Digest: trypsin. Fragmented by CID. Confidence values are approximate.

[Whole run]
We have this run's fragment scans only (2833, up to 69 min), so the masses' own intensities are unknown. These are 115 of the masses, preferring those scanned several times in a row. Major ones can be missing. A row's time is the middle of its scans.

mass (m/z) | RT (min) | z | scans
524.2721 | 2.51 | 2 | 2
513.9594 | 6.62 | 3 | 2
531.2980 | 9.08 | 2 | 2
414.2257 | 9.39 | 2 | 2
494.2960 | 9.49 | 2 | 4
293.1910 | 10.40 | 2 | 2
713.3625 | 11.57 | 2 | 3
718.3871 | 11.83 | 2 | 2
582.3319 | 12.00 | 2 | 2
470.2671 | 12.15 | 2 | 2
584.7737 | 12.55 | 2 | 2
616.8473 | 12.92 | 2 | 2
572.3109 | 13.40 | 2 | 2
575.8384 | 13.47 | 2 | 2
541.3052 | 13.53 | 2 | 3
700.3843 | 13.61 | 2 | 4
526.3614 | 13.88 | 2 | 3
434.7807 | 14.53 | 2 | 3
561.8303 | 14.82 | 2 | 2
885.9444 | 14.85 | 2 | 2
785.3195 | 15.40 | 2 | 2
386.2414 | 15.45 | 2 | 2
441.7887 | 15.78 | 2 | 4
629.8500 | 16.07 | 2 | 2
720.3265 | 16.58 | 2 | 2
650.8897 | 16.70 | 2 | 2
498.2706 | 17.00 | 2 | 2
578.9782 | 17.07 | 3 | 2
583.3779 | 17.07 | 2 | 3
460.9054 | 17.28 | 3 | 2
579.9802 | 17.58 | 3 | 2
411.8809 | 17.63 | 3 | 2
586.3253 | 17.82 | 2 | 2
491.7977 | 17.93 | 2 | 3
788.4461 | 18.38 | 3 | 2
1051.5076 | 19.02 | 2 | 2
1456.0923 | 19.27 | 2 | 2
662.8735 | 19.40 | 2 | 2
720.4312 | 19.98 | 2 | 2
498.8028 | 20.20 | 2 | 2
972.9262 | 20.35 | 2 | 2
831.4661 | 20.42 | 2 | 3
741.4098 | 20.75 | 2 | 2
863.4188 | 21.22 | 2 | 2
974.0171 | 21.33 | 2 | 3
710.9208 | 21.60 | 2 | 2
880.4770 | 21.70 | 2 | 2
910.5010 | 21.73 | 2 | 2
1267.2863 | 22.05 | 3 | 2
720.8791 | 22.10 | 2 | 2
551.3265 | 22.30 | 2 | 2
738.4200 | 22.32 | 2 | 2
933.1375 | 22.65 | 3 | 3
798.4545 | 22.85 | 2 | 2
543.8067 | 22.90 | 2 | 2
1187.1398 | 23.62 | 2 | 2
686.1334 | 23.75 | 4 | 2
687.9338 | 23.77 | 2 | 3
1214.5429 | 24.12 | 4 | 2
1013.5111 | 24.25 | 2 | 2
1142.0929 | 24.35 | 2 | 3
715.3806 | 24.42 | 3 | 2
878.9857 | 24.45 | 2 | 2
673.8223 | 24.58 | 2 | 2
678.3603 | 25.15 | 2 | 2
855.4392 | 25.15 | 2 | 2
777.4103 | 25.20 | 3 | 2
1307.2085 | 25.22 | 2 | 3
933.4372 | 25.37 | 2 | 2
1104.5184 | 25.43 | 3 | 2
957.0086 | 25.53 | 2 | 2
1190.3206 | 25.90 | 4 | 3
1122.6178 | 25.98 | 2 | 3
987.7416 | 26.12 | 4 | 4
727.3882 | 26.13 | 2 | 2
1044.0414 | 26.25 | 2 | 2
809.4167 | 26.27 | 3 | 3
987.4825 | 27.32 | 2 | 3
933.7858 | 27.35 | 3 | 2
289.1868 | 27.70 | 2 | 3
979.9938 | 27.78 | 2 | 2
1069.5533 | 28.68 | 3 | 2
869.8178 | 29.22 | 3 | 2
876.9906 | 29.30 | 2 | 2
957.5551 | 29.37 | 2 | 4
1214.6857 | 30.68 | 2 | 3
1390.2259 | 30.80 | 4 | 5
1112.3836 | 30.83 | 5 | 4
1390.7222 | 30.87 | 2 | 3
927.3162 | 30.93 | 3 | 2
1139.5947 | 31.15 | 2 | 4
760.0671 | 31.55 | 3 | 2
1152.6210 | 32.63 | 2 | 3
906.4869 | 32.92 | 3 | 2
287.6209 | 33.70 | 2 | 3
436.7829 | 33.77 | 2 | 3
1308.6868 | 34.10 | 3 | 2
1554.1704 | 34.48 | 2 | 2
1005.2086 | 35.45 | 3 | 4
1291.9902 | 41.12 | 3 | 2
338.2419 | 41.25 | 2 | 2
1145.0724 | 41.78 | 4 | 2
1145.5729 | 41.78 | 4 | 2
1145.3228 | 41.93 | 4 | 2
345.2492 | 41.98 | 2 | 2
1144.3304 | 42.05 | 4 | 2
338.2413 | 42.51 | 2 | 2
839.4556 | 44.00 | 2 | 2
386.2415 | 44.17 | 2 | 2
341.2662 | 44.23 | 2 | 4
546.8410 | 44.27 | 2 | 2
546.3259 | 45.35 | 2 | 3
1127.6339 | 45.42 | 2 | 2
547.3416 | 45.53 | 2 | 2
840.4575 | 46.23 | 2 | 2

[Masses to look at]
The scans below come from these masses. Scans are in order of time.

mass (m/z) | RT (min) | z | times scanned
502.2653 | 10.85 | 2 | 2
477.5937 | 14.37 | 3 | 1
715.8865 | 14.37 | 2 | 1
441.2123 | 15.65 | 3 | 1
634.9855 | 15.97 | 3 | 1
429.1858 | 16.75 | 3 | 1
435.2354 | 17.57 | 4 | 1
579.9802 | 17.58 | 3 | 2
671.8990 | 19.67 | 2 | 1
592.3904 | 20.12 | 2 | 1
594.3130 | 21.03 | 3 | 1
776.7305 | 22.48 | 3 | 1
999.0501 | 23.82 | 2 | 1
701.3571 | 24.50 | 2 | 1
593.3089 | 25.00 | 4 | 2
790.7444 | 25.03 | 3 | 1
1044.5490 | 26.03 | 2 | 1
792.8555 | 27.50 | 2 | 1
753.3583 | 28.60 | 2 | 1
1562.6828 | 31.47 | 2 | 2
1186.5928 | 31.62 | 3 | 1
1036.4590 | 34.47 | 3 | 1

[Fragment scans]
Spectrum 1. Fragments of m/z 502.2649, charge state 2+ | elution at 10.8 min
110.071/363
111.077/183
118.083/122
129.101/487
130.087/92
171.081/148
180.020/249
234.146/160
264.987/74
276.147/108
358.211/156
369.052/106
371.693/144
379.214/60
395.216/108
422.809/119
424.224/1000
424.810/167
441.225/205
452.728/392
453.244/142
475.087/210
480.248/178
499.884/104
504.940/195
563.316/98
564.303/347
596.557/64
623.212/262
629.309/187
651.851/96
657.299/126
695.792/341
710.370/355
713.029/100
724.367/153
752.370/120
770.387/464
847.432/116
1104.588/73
Ion assignments: 110.071 imm. H, 129.101 a2, 130.087 y1-NH3, 234.146 y2, 276.147 b3-H2O, 424.224 y7++, 441.225 b4, 452.728 y8++, 629.309 a6, 657.299 b6, 710.370 y6, 752.370 b7-H2O, 770.387 b7, 847.432 y7
Match: VGHFDTLSK [firm]

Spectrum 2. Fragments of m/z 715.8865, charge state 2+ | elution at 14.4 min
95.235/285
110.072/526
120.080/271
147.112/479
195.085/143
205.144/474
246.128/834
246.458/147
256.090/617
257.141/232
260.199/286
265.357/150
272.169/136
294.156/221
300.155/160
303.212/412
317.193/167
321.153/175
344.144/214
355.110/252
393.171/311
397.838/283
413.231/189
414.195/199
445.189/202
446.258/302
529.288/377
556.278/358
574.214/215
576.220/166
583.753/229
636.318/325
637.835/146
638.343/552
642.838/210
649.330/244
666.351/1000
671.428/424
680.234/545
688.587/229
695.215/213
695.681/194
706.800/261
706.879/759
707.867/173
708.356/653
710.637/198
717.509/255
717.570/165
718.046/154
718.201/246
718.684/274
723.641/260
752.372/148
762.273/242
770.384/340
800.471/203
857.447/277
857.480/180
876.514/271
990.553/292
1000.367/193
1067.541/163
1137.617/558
Relative to scan 1, the neutral mass is about 427.24 Da heavier. Shared peaks include that scan's b7. Shifted by that mass, divided by the ion's charge: that scan's y6 to 1137.617 (y10 here), y7++ to 637.835 (y11++ here), y8++ to 666.351 (y12++ here).
Ion assignments: 110.072 imm. H, 120.080 imm. F, 147.112 y1, 260.199 y2, 294.156 b3, 300.155 GEL internal, 446.258 y4, 637.835 y11++, 642.838 b12++, 666.351 y12++, 706.879 prec-H2O++, 752.372 b7-H2O, 770.384 b7, 990.553 y9, 1137.617 y10
Match: VGHFDTLSKGELK [firm]

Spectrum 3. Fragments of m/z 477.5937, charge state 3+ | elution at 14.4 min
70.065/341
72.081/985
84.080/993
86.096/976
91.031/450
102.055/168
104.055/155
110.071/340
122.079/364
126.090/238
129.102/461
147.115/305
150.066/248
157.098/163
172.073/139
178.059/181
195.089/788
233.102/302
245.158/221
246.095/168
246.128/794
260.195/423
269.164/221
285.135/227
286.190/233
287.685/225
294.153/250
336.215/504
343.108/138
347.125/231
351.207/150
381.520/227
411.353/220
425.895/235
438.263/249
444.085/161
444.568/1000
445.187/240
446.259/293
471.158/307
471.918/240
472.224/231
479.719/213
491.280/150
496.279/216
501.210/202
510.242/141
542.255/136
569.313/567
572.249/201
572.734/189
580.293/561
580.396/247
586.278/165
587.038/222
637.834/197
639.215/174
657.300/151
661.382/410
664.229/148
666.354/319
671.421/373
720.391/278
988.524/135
The same neutral mass as scan 2, at another charge and at about the same time. Shared peaks include that scan's b3, y1, y2, y4, y11++ and y12++.
Ion assignments: 72.081 imm. V, 84.080 imm. K-NH3, 86.096 imm. L/I, 102.055 imm. E, 110.071 imm. H, 129.102 a2, 147.115 y1, 157.098 b2, 260.195 y2, 287.685 y5++, 294.153 b3, 438.263 y8++, 444.568 y12+++, 446.259 y4, 471.918 prec-NH3+++, 501.210 HFDT internal, 569.313 y10++, 637.834 y11++, 657.300 b6, 661.382 y6, 666.354 y12++
Match: VGHFDTLSKGELK [firm]

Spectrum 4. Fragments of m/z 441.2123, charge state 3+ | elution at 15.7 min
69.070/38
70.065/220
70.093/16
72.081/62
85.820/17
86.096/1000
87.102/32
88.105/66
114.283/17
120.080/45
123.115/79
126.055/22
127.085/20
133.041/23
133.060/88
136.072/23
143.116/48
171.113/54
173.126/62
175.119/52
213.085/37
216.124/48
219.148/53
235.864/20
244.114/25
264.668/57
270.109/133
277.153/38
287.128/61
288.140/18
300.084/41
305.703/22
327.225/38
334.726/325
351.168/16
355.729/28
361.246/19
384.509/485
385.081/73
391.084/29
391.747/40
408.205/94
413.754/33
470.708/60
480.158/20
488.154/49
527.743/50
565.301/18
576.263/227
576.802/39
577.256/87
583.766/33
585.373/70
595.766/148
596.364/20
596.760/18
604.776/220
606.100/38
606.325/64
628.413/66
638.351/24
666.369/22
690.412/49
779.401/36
Ion assignments: 70.065 imm. P, 72.081 imm. V, 86.096 imm. L/I, 120.080 imm. F, 143.116 a2, 171.113 b2, 175.119 y1, 270.109 GPD internal, 384.509 y9+++, 527.743 y8++, 565.301 y4, 576.263 y9++, 595.766 y10-H2O++, 604.776 y10++, 779.401 y6
Match: IGPDC(+57.02)DVFKDR [good]

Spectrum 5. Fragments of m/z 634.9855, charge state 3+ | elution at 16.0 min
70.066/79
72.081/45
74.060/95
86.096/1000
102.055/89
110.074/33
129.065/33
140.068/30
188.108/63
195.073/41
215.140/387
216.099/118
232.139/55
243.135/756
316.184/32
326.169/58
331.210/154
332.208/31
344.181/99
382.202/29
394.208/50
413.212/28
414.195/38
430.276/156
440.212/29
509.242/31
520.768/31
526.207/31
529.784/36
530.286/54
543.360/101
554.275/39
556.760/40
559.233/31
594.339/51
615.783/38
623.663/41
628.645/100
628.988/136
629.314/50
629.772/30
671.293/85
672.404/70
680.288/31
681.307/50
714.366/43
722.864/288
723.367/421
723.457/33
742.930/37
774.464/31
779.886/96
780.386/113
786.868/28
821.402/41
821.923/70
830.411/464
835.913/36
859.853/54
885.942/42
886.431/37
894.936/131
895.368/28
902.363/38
Ion assignments: 70.066 imm. P, 72.081 imm. V, 74.060 imm. T, 86.096 imm. L/I, 102.055 imm. E, 215.140 a2, 216.099 TN internal, 232.139 y2, 243.135 b2, 316.184 a3, 326.169 b3-H2O, 331.210 y3, 344.181 b3, 430.276 y4, 440.212 b4-H2O, 543.360 y5, 615.783 b10++, 628.645 prec-H2O+++, 671.293 b11-H2O++, 672.404 y6, 680.288 b11++, 722.864 y12++, 723.367 y12++ iso1, 779.886 y13++, 780.386 y13++ iso1, 821.402 y14-H2O++, 830.411 y14++, 835.913 b14++, 886.431 y15-NH3++, 894.936 y15++
Match: IETNPC(+57.02)REETEIVVGR at M+1 [good]

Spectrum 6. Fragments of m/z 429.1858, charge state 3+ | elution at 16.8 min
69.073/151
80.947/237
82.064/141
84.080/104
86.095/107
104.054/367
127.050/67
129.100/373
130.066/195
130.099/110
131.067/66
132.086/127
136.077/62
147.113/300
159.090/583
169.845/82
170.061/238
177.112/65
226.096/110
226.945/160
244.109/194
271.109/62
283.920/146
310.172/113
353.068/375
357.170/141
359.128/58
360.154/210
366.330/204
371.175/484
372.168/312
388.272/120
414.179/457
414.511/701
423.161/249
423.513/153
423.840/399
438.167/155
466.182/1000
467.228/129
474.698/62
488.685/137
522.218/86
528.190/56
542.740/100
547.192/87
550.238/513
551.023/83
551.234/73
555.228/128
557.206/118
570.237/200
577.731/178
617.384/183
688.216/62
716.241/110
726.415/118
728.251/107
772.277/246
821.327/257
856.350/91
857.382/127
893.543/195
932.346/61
Ion assignments: 84.080 imm. K-NH3, 136.077 imm. Y, 147.113 y1, 159.090 imm. W, 226.096 b2-H2O, 244.109 b2, 310.172 y2, 371.175 y5++, 423.513 prec-NH3+++, 488.685 b7++, 547.192 DC(+57.02)RD internal, 550.238 y8++, 856.350 y6
Match: WGWDC(+57.02)RDYK [firm]

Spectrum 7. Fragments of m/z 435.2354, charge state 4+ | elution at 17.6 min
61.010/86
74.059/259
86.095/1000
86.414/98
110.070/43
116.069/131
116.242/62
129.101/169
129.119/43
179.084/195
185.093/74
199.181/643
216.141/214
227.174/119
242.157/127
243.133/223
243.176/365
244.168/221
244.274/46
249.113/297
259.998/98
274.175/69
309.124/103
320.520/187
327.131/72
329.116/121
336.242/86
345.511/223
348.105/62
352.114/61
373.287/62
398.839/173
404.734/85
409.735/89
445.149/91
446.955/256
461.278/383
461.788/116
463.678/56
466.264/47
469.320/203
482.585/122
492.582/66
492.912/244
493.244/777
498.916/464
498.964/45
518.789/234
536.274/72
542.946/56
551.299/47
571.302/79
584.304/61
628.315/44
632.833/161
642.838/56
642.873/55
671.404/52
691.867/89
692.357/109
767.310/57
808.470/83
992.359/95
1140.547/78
Ion assignments: 74.059 y1++, 86.095 imm. L/I, 110.070 imm. H, 129.101 y1-H2O, 199.181 a2, 227.174 b2, 243.133 LE internal, 243.176 y4++, 244.168 y2, 404.734 y7++, 461.278 y8++, 498.916 b13+++, 518.789 y9++, 571.302 b5, 584.304 y10++, 632.833 y11-NH3++, 671.404 y6, 691.867 y12++, 808.470 y7
Match: LLETNMDIHADIKPK [firm]

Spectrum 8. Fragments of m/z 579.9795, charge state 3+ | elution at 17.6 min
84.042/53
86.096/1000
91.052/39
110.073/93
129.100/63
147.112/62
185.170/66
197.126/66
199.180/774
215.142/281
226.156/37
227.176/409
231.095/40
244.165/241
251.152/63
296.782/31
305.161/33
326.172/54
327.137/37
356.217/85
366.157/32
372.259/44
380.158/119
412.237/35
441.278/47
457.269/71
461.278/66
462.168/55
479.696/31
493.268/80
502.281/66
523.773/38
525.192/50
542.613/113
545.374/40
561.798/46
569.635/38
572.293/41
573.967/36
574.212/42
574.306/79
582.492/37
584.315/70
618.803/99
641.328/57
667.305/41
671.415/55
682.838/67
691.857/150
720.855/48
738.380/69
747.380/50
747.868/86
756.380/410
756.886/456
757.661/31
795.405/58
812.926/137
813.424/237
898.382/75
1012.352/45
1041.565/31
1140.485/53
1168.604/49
The same neutral mass as scan 7, in a different charge state and at about the same time. The peaks in common include scan 7's b2, y2, y6, y8++, y10++ and y12++.
Ion assignments: 86.096 imm. L/I, 110.073 imm. H, 147.112 y1, 199.180 a2, 226.156 y2-H2O, 227.176 b2, 231.095 ET internal, 244.165 y2, 251.152 IH internal, 356.217 b3, 372.259 y3, 457.269 b4, 461.278 y8++, 462.168 TNMD internal, 573.967 prec-H2O+++, 574.306 prec-NH3+++, 584.315 y10++, 641.328 y11++, 671.415 y6, 691.857 y12++, 747.380 y13-H2O++, 747.868 y13-NH3++, 756.380 y13++, 756.886 y13++ iso1, 812.926 y14++, 813.424 y14++ iso1
Match: LLETNMDIHADIKPK [firm]

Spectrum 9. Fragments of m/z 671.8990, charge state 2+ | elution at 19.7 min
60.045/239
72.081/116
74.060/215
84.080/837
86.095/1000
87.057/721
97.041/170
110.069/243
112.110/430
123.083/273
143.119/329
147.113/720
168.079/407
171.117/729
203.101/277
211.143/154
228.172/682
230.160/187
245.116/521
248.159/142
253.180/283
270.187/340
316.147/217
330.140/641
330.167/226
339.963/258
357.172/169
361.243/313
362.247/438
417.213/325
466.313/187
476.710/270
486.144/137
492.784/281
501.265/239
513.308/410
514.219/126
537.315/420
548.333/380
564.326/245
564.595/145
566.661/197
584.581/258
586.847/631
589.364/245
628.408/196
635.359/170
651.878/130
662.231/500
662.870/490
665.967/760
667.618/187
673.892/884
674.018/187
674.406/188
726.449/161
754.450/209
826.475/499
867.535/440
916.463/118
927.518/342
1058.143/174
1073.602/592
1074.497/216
Ion assignments: 72.081 imm. V, 74.060 imm. T, 84.080 imm. K-NH3, 86.095 imm. L/I, 87.057 imm. N, 143.119 a2, 147.113 y1, 248.159 y2, 330.167 DLT internal, 361.243 y3, 537.315 y9++, 548.333 b10++, 586.847 y10++, 589.364 y5, 726.449 a7, 754.450 b7, 867.535 b8, 927.518 y8-H2O, 1073.602 y9
Match: GIVKENIIDLTK [firm]

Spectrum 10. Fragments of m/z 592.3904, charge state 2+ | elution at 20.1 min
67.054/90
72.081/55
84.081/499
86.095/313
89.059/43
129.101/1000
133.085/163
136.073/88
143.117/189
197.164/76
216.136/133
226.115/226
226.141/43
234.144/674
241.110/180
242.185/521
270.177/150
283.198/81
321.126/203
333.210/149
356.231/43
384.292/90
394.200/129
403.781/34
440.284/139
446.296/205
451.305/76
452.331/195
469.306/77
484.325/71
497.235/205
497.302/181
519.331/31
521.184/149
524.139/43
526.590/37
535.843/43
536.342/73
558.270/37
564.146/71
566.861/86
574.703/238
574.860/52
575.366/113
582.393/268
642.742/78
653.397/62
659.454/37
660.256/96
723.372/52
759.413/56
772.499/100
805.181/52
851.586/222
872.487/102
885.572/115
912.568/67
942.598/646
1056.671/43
Ion assignments: 72.081 imm. V, 84.081 imm. K-NH3, 86.095 imm. L/I, 129.101 y1-H2O, 216.136 y2-H2O, 234.144 y2, 242.185 b2, 270.177 GVI internal, 333.210 y3, 446.296 y4, 451.305 b5-H2O, 469.306 b5, 519.331 b11++, 535.843 y11++, 772.499 y8, 851.586 b9, 885.572 y9, 942.598 y10
Match: LKGLGGVILVSK [firm]

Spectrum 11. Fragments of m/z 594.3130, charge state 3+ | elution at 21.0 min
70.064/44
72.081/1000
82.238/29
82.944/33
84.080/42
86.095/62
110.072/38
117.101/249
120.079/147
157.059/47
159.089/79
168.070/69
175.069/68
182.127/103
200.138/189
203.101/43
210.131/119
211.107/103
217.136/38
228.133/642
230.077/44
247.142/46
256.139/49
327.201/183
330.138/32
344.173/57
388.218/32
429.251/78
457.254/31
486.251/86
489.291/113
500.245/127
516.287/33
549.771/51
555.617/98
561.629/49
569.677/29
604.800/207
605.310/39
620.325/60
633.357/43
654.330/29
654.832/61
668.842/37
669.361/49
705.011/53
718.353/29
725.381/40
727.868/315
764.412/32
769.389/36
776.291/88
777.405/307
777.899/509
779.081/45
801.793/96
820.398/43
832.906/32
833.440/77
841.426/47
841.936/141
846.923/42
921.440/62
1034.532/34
Ion assignments: 72.081 imm. V, 84.080 imm. K-NH3, 86.095 imm. L/I, 120.079 imm. F, 157.059 SS-H2O internal, 159.089 imm. W, 175.069 SS internal, 200.138 a2, 211.107 b2-NH3, 228.133 b2, 247.142 VF internal, 327.201 b3, 489.291 y3, 604.800 y10++, 654.330 y11++, 727.868 y12++, 777.405 y13++, 820.398 y6, 832.906 y14-NH3++, 841.426 y14++, 921.440 y7, 1034.532 y8
Match: VQVFVSSITESDRWK [firm]

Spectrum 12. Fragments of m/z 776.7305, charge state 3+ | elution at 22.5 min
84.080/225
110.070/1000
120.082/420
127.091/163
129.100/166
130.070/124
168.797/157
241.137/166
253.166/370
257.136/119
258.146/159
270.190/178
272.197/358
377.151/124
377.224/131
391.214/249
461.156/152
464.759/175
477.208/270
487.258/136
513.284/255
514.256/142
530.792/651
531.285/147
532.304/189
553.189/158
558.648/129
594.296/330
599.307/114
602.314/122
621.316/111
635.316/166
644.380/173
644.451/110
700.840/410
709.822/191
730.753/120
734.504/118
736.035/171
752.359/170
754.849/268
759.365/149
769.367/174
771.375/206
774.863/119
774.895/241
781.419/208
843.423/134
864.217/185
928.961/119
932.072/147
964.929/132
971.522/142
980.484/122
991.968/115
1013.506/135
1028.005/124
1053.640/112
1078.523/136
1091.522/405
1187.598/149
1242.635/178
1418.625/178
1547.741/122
Ion assignments: 84.080 imm. K-NH3, 110.070 imm. H, 120.082 imm. F, 129.100 y1-H2O, 253.166 b2-NH3, 258.146 y2-NH3, 270.190 b2, 391.214 y7++, 464.759 y8++, 514.256 y5-NH3, 531.285 y5, 594.296 y10++, 635.316 b10++, 644.380 y6, 700.840 b11++, 781.419 y7, 991.968 b16++, 1091.522 b18++, 1187.598 y10, 1547.741 b12
Match: IRPHIFFDDQMFHIQGAQK [good]

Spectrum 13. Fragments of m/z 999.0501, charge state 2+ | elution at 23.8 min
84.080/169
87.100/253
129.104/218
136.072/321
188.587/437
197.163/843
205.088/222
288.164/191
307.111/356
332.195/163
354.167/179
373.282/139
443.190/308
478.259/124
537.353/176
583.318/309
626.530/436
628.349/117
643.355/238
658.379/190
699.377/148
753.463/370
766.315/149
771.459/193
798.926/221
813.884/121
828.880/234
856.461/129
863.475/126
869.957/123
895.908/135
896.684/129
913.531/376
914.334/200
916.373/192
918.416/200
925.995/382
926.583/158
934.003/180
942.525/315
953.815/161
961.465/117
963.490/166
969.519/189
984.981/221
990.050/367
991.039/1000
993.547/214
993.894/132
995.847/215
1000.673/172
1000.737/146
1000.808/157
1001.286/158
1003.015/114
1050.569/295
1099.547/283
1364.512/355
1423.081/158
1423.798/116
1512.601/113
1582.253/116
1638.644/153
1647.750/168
Ion assignments: none made
Match: no confident match

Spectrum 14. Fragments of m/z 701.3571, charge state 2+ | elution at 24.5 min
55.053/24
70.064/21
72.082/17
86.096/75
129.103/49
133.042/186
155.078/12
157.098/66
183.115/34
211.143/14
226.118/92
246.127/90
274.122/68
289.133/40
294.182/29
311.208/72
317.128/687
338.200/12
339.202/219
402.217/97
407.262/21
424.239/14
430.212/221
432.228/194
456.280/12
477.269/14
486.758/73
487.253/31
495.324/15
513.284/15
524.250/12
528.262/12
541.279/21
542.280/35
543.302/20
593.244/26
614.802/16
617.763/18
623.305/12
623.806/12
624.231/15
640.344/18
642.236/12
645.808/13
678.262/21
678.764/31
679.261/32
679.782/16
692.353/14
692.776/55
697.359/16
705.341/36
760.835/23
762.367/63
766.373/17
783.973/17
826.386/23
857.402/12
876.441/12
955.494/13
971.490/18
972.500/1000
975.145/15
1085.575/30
Ion assignments: 70.064 imm. P, 72.082 imm. V, 86.096 imm. L/I, 129.103 a2, 133.042 imm. C(cam), 157.098 b2, 211.143 IP internal, 246.127 C(+57.02)I-CO internal, 274.122 C(+57.02)I internal, 289.133 a3, 317.128 b3, 402.217 a4, 430.212 b4, 432.228 y4, 486.758 y9++, 541.279 PIGC(+57.02)L internal, 543.302 y10++, 614.802 y11-NH3++, 623.305 y11++, 623.806 y11++ iso1, 640.344 b6, 692.353 prec-H2O++, 697.359 b7, 705.341 y6, 762.367 y7, 857.402 b8, 972.500 y9, 1085.575 y10
Match: GVC(+57.02)IPIGC(+57.02)LPGMK [firm]

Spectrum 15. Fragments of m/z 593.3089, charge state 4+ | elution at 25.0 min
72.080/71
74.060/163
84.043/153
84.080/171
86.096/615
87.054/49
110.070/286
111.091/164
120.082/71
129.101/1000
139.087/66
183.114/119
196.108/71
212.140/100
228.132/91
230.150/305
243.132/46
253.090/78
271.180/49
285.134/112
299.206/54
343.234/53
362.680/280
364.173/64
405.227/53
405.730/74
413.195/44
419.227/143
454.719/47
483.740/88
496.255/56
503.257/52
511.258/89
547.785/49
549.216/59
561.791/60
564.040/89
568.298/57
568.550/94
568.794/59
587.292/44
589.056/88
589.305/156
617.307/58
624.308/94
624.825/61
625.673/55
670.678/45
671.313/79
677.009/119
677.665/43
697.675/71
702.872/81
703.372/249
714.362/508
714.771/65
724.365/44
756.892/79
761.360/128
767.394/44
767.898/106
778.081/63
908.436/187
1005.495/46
Ion assignments: 72.080 imm. V, 74.060 a1, 84.043 imm. E-H2O, 84.080 imm. K-NH3, 86.096 imm. L/I, 87.054 imm. N, 110.070 imm. H, 120.082 imm. F, 212.140 b2-H2O, 228.132 b4-NH3++, 230.150 b2, 243.132 LE internal, 253.090 DH internal, 285.134 FH internal, 343.234 b3, 362.680 b6++, 413.195 FHQ internal, 419.227 b7++, 454.719 y7++, 483.740 b8++, 496.255 y4, 503.257 b9-H2O++, 511.258 y8++, 561.791 b10++, 587.292 b5, 589.056 prec-NH3++++, 589.305 prec-NH3++++ iso1, 624.308 y5, 624.825 y10++, 625.673 b16+++, 702.872 y12++, 714.362 y18+++, 724.365 b6, 761.360 y6, 767.394 y13++, 908.436 y7, 1005.495 b9-H2O
Match: TKLEDHLEGVINIFHQYSAR [firm]

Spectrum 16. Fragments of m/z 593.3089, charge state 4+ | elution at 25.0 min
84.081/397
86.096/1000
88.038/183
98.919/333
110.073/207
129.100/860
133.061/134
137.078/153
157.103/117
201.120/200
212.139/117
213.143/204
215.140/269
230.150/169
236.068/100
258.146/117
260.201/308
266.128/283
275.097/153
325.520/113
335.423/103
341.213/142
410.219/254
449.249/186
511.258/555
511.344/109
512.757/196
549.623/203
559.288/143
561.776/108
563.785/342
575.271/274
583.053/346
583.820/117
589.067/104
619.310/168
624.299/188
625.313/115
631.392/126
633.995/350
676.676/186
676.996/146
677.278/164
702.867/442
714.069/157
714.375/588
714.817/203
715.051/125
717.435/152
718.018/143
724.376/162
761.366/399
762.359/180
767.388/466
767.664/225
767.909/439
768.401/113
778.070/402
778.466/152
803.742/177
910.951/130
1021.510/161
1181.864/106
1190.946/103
Same precursor as scan 15 and at about the same time. Recurring here: scan 15's b2, b6, y5, y6, y8++, y12++, y13++ and y18+++.
Ion assignments: 84.081 imm. K-NH3, 86.096 imm. L/I, 88.038 imm. D, 110.073 imm. H, 212.139 b2-H2O, 230.150 b2, 341.213 INI internal, 410.219 b7-H2O++, 511.258 y8++, 549.623 y14+++, 559.288 y9-H2O++, 624.299 y5, 676.676 y17+++, 702.867 y12++, 714.375 y18+++, 724.376 b6, 761.366 y6, 767.388 y13++, 1021.510 y8
Match: TKLEDHLEGVINIFHQYSAR [good]

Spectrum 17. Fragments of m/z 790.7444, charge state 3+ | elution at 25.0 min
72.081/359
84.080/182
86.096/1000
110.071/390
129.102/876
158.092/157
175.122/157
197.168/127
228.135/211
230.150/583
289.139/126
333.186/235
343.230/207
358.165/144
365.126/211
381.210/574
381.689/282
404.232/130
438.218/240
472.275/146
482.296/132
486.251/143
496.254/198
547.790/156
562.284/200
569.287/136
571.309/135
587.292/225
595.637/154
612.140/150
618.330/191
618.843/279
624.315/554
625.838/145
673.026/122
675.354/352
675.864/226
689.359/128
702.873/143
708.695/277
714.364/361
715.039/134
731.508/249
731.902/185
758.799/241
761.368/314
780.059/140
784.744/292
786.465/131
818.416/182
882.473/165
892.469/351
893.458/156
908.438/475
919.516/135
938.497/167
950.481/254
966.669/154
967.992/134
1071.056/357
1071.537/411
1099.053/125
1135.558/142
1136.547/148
Same neutral mass as scan 15, at another charge and at about the same time. Recurring here: that scan's b3, b5, y4, y5, y6, y7, y12++ and y18+++.
Ion assignments: 72.081 imm. V, 84.080 imm. K-NH3, 86.096 imm. L/I, 110.071 imm. H, 158.092 y1-NH3, 175.122 y1, 228.135 IN internal, 230.150 b2, 333.186 y3, 343.230 b3, 472.275 b4, 496.254 y4, 569.287 b5-H2O, 587.292 b5, 618.330 b11++, 624.315 y5, 675.354 b12++, 702.873 y12++, 714.364 y18+++, 731.902 b13++, 761.368 y6, 784.744 prec-H2O+++, 892.469 y15++, 908.438 y7, 1071.056 y18++, 1135.558 y9
Match: TKLEDHLEGVINIFHQYSAR [firm]

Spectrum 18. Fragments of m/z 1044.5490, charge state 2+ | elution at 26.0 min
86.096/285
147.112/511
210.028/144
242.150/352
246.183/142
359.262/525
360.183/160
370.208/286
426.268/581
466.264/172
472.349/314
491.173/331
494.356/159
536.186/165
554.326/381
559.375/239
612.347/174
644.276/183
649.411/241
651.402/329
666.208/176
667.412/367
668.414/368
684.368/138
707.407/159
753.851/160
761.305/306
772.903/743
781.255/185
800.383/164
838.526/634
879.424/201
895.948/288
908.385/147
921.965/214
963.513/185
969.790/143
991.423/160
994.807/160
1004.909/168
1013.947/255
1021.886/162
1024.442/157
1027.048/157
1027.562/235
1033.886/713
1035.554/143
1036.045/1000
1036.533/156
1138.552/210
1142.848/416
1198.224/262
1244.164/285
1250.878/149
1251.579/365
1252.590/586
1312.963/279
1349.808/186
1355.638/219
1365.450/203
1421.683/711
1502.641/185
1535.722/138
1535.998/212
Ion assignments: 86.096 imm. L/I, 147.112 y1, 246.183 y2, 359.262 y3, 370.208 LQQ internal, 426.268 b4, 472.349 y4, 554.326 b5, 559.375 y5, 667.412 b6, 707.407 b7-NH3, 895.948 y16++, 1035.554 prec-H2O++, 1036.045 prec-NH3++, 1251.579 y11, 1421.683 y13
Match: AILQQLGLNSTC(+57.02)DDSILVK [firm]

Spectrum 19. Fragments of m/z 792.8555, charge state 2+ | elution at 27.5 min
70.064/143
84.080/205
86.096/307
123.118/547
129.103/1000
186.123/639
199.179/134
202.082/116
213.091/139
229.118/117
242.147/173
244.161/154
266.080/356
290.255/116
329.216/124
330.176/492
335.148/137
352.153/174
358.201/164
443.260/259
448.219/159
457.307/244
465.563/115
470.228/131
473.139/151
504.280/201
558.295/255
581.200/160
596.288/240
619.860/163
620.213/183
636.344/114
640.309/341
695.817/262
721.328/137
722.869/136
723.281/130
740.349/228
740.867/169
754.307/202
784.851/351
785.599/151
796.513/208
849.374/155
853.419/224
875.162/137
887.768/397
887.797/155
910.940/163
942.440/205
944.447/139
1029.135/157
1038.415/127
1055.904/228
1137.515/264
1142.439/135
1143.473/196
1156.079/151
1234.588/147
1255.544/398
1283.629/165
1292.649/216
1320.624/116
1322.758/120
Ion assignments: none made
Match: no confident match

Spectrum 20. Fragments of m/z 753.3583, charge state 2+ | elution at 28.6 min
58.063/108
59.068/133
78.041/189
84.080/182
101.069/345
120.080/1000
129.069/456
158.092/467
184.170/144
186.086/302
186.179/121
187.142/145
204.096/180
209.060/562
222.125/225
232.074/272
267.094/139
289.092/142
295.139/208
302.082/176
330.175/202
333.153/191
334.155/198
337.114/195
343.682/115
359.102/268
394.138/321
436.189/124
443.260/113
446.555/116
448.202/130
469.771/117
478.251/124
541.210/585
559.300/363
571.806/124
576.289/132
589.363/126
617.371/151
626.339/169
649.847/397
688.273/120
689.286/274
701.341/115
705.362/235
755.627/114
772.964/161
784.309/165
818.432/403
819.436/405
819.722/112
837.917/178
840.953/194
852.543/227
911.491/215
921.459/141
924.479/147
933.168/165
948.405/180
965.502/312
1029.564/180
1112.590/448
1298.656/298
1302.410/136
Ion assignments: 84.080 imm. K-NH3, 101.069 imm. Q, 120.080 imm. F, 209.060 y2, 330.175 b4, 333.153 FGQ internal, 337.114 y3, 394.138 y4, 443.260 b5, 541.210 y5, 576.289 b11-H2O++, 688.273 y6, 701.341 y13-NH3++, 705.362 b7, 818.432 b8, 819.436 b8 iso1, 965.502 b9, 1112.590 b10
Match: SGGKLDFLFFGQCS [firm]

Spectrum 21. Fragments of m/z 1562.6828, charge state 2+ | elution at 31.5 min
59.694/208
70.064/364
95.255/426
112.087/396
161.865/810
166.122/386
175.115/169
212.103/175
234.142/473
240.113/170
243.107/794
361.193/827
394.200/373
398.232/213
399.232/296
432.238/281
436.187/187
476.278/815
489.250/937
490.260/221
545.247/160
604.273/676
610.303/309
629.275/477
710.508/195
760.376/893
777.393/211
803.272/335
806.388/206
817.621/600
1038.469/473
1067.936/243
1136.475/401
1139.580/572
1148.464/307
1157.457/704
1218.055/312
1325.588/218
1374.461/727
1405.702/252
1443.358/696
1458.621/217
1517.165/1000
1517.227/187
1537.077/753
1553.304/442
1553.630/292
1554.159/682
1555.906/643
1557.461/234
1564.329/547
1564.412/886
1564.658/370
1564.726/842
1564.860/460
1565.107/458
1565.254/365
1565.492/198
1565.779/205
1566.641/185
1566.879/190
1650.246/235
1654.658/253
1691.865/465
Ion assignments: 175.115 y1, 361.193 y2, 432.238 y3, 489.250 y4, 604.273 y5, 760.376 y6, 1038.469 y8, 1067.936 y17++, 1136.475 y9-NH3, 1325.588 y11, 1554.159 prec-NH3++, 1654.658 y14-NH3
Match: C(+57.02)TTAGSLLWNYWC(+57.02)SVTADYDRDGAWR [good]

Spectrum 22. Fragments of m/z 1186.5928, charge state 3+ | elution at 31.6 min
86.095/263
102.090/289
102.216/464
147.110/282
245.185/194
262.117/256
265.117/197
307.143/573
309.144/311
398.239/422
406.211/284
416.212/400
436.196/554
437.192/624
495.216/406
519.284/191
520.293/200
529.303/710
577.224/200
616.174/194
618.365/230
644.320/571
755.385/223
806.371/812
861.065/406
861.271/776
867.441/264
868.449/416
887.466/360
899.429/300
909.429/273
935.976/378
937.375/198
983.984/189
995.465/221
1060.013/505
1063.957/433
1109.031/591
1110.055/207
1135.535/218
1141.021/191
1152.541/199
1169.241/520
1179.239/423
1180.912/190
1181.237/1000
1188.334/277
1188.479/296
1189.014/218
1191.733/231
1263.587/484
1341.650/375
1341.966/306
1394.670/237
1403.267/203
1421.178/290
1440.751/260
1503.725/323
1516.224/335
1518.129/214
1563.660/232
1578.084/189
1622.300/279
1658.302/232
Ion assignments: 86.095 imm. L/I, 147.110 y1, 307.143 y2, 406.211 y3, 416.212 b4, 529.303 b5, 618.365 y5, 644.320 b6, 867.441 b8-H2O, 868.449 b8-NH3, 983.984 y17-NH3++, 995.465 b18++, 1109.031 b20++, 1152.541 b21++, 1180.912 prec-NH3+++, 1421.178 b25++, 1440.751 y12, 1503.725 b13, 1622.300 y28++
Match: DKATIDQIFQDLDADKDGQVSFNEFVVLVC(+57.02)K [good]

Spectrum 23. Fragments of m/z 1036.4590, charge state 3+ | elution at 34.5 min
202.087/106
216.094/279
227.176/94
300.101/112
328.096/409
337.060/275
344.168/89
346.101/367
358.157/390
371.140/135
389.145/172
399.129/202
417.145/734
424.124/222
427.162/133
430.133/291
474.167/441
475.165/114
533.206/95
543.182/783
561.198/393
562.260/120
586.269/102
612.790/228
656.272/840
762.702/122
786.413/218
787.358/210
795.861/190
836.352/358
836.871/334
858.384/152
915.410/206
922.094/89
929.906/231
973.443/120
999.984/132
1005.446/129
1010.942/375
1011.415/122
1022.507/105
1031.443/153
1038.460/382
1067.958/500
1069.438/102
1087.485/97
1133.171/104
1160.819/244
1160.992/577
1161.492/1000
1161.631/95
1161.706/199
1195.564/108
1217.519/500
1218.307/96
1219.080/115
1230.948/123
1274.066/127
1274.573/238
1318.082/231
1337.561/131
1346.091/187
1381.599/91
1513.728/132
Ion assignments: 227.176 LL internal, 328.096 b3-H2O, 344.168 y2-NH3, 346.101 b3, 389.145 a4, 399.129 b4-H2O, 417.145 b4, 474.167 b5, 543.182 b6-H2O, 561.198 b6, 586.269 y5-H2O, 656.272 b7-H2O, 787.358 b8, 836.352 y14++, 858.384 y7-NH3, 973.443 b9, 1010.942 y16++, 1038.460 y8, 1067.958 y17++, 1087.485 b10, 1160.992 y18++, 1161.492 y18++ iso1, 1217.519 y19++, 1274.066 y20++, 1274.573 y20++ iso1, 1337.561 y22-NH3++, 1346.091 y22++, 1381.599 y23++
Match: C(+39.99)TTAGSLLWNYWC(+57.02)SVTADYDRDGAWR [tentative]

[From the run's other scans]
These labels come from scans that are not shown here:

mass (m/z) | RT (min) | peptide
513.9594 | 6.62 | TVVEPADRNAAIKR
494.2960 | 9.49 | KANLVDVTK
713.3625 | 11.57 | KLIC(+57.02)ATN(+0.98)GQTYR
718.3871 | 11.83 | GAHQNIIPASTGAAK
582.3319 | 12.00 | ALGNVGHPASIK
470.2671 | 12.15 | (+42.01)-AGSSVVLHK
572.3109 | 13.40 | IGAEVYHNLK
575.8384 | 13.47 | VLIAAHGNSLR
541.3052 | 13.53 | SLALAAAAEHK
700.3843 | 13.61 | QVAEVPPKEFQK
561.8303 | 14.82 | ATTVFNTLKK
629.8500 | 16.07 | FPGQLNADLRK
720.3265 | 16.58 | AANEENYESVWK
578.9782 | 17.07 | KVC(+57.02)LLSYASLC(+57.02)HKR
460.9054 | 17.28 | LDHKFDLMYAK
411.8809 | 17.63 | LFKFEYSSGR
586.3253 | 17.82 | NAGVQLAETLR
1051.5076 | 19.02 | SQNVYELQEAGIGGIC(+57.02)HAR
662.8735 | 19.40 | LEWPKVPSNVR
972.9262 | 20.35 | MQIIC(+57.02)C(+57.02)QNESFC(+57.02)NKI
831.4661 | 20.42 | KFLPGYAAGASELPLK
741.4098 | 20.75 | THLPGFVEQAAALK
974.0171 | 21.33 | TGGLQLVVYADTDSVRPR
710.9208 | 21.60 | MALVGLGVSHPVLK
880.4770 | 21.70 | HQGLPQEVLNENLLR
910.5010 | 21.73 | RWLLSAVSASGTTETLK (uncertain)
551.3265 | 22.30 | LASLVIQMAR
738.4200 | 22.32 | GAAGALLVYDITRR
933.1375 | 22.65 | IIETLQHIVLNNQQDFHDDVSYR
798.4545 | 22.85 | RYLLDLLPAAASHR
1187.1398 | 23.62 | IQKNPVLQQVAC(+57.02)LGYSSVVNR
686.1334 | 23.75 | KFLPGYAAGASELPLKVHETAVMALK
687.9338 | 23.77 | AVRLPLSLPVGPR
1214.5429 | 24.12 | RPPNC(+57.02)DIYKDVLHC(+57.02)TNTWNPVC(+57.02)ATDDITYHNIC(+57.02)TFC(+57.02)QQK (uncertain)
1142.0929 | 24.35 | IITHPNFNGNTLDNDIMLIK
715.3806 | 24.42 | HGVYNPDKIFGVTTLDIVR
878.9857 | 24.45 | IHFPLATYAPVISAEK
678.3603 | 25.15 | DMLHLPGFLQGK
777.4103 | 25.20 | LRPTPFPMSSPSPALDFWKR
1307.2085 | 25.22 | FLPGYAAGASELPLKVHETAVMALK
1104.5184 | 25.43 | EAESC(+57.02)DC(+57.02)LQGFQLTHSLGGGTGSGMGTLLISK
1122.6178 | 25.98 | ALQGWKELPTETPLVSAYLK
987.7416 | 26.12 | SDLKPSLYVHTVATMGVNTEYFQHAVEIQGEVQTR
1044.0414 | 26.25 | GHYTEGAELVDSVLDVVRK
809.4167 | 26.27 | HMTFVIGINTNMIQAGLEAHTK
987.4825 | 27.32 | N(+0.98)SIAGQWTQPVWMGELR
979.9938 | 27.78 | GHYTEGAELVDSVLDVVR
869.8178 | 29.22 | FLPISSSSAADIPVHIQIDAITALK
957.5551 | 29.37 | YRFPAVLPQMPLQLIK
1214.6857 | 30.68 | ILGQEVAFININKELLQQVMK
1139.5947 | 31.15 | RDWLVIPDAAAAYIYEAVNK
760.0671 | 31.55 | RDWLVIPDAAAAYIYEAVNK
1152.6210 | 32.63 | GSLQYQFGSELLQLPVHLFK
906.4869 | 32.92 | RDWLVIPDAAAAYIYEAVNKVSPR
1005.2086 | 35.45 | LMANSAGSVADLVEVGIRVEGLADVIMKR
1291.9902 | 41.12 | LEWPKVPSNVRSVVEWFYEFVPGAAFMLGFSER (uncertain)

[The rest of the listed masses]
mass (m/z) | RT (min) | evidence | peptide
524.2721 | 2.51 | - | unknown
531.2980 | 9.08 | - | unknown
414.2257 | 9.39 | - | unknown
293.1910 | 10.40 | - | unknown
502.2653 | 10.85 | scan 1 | VGHFDTLSK
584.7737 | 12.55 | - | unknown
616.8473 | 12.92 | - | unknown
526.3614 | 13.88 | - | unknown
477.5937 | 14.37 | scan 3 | VGHFDTLSKGELK
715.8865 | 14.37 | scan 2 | VGHFDTLSKGELK
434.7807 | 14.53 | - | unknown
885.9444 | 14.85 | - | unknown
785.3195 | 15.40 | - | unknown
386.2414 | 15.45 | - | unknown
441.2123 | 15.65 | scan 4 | IGPDC(+57.02)DVFKDR
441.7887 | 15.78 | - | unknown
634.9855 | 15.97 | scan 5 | IETNPC(+57.02)REETEIVVGR at M+1
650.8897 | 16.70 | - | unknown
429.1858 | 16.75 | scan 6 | WGWDC(+57.02)RDYK
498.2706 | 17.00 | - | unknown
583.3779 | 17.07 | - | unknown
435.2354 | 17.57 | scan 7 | LLETNMDIHADIKPK
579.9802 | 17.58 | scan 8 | LLETNMDIHADIKPK
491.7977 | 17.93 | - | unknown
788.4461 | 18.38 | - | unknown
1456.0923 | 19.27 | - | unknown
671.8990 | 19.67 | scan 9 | GIVKENIIDLTK
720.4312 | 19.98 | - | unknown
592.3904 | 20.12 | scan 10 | LKGLGGVILVSK
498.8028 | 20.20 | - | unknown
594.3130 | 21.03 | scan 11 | VQVFVSSITESDRWK
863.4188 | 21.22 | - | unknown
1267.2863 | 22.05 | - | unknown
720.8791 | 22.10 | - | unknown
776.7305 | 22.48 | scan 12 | IRPHIFFDDQMFHIQGAQK
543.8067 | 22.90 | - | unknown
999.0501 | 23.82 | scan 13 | unknown
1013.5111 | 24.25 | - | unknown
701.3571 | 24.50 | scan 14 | GVC(+57.02)IPIGC(+57.02)LPGMK
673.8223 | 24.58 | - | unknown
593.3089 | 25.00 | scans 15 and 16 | TKLEDHLEGVINIFHQYSAR
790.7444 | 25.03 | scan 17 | TKLEDHLEGVINIFHQYSAR
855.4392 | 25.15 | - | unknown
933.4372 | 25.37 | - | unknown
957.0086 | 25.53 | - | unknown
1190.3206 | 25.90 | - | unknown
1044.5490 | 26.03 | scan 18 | AILQQLGLNSTC(+57.02)DDSILVK
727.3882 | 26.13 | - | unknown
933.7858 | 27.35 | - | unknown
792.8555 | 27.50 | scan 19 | unknown
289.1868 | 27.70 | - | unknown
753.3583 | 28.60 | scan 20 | SGGKLDFLFFGQCS
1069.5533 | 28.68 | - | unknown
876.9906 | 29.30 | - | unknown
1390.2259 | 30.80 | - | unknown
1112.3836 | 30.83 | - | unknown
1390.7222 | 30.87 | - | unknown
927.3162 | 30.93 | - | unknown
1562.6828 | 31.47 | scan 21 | C(+57.02)TTAGSLLWNYWC(+57.02)SVTADYDRDGAWR
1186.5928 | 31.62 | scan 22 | DKATIDQIFQDLDADKDGQVSFNEFVVLVC(+57.02)K
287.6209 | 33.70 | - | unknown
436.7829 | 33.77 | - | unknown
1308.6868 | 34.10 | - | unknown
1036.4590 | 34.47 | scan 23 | C(+39.99)TTAGSLLWNYWC(+57.02)SVTADYDRDGAWR (only a guess)
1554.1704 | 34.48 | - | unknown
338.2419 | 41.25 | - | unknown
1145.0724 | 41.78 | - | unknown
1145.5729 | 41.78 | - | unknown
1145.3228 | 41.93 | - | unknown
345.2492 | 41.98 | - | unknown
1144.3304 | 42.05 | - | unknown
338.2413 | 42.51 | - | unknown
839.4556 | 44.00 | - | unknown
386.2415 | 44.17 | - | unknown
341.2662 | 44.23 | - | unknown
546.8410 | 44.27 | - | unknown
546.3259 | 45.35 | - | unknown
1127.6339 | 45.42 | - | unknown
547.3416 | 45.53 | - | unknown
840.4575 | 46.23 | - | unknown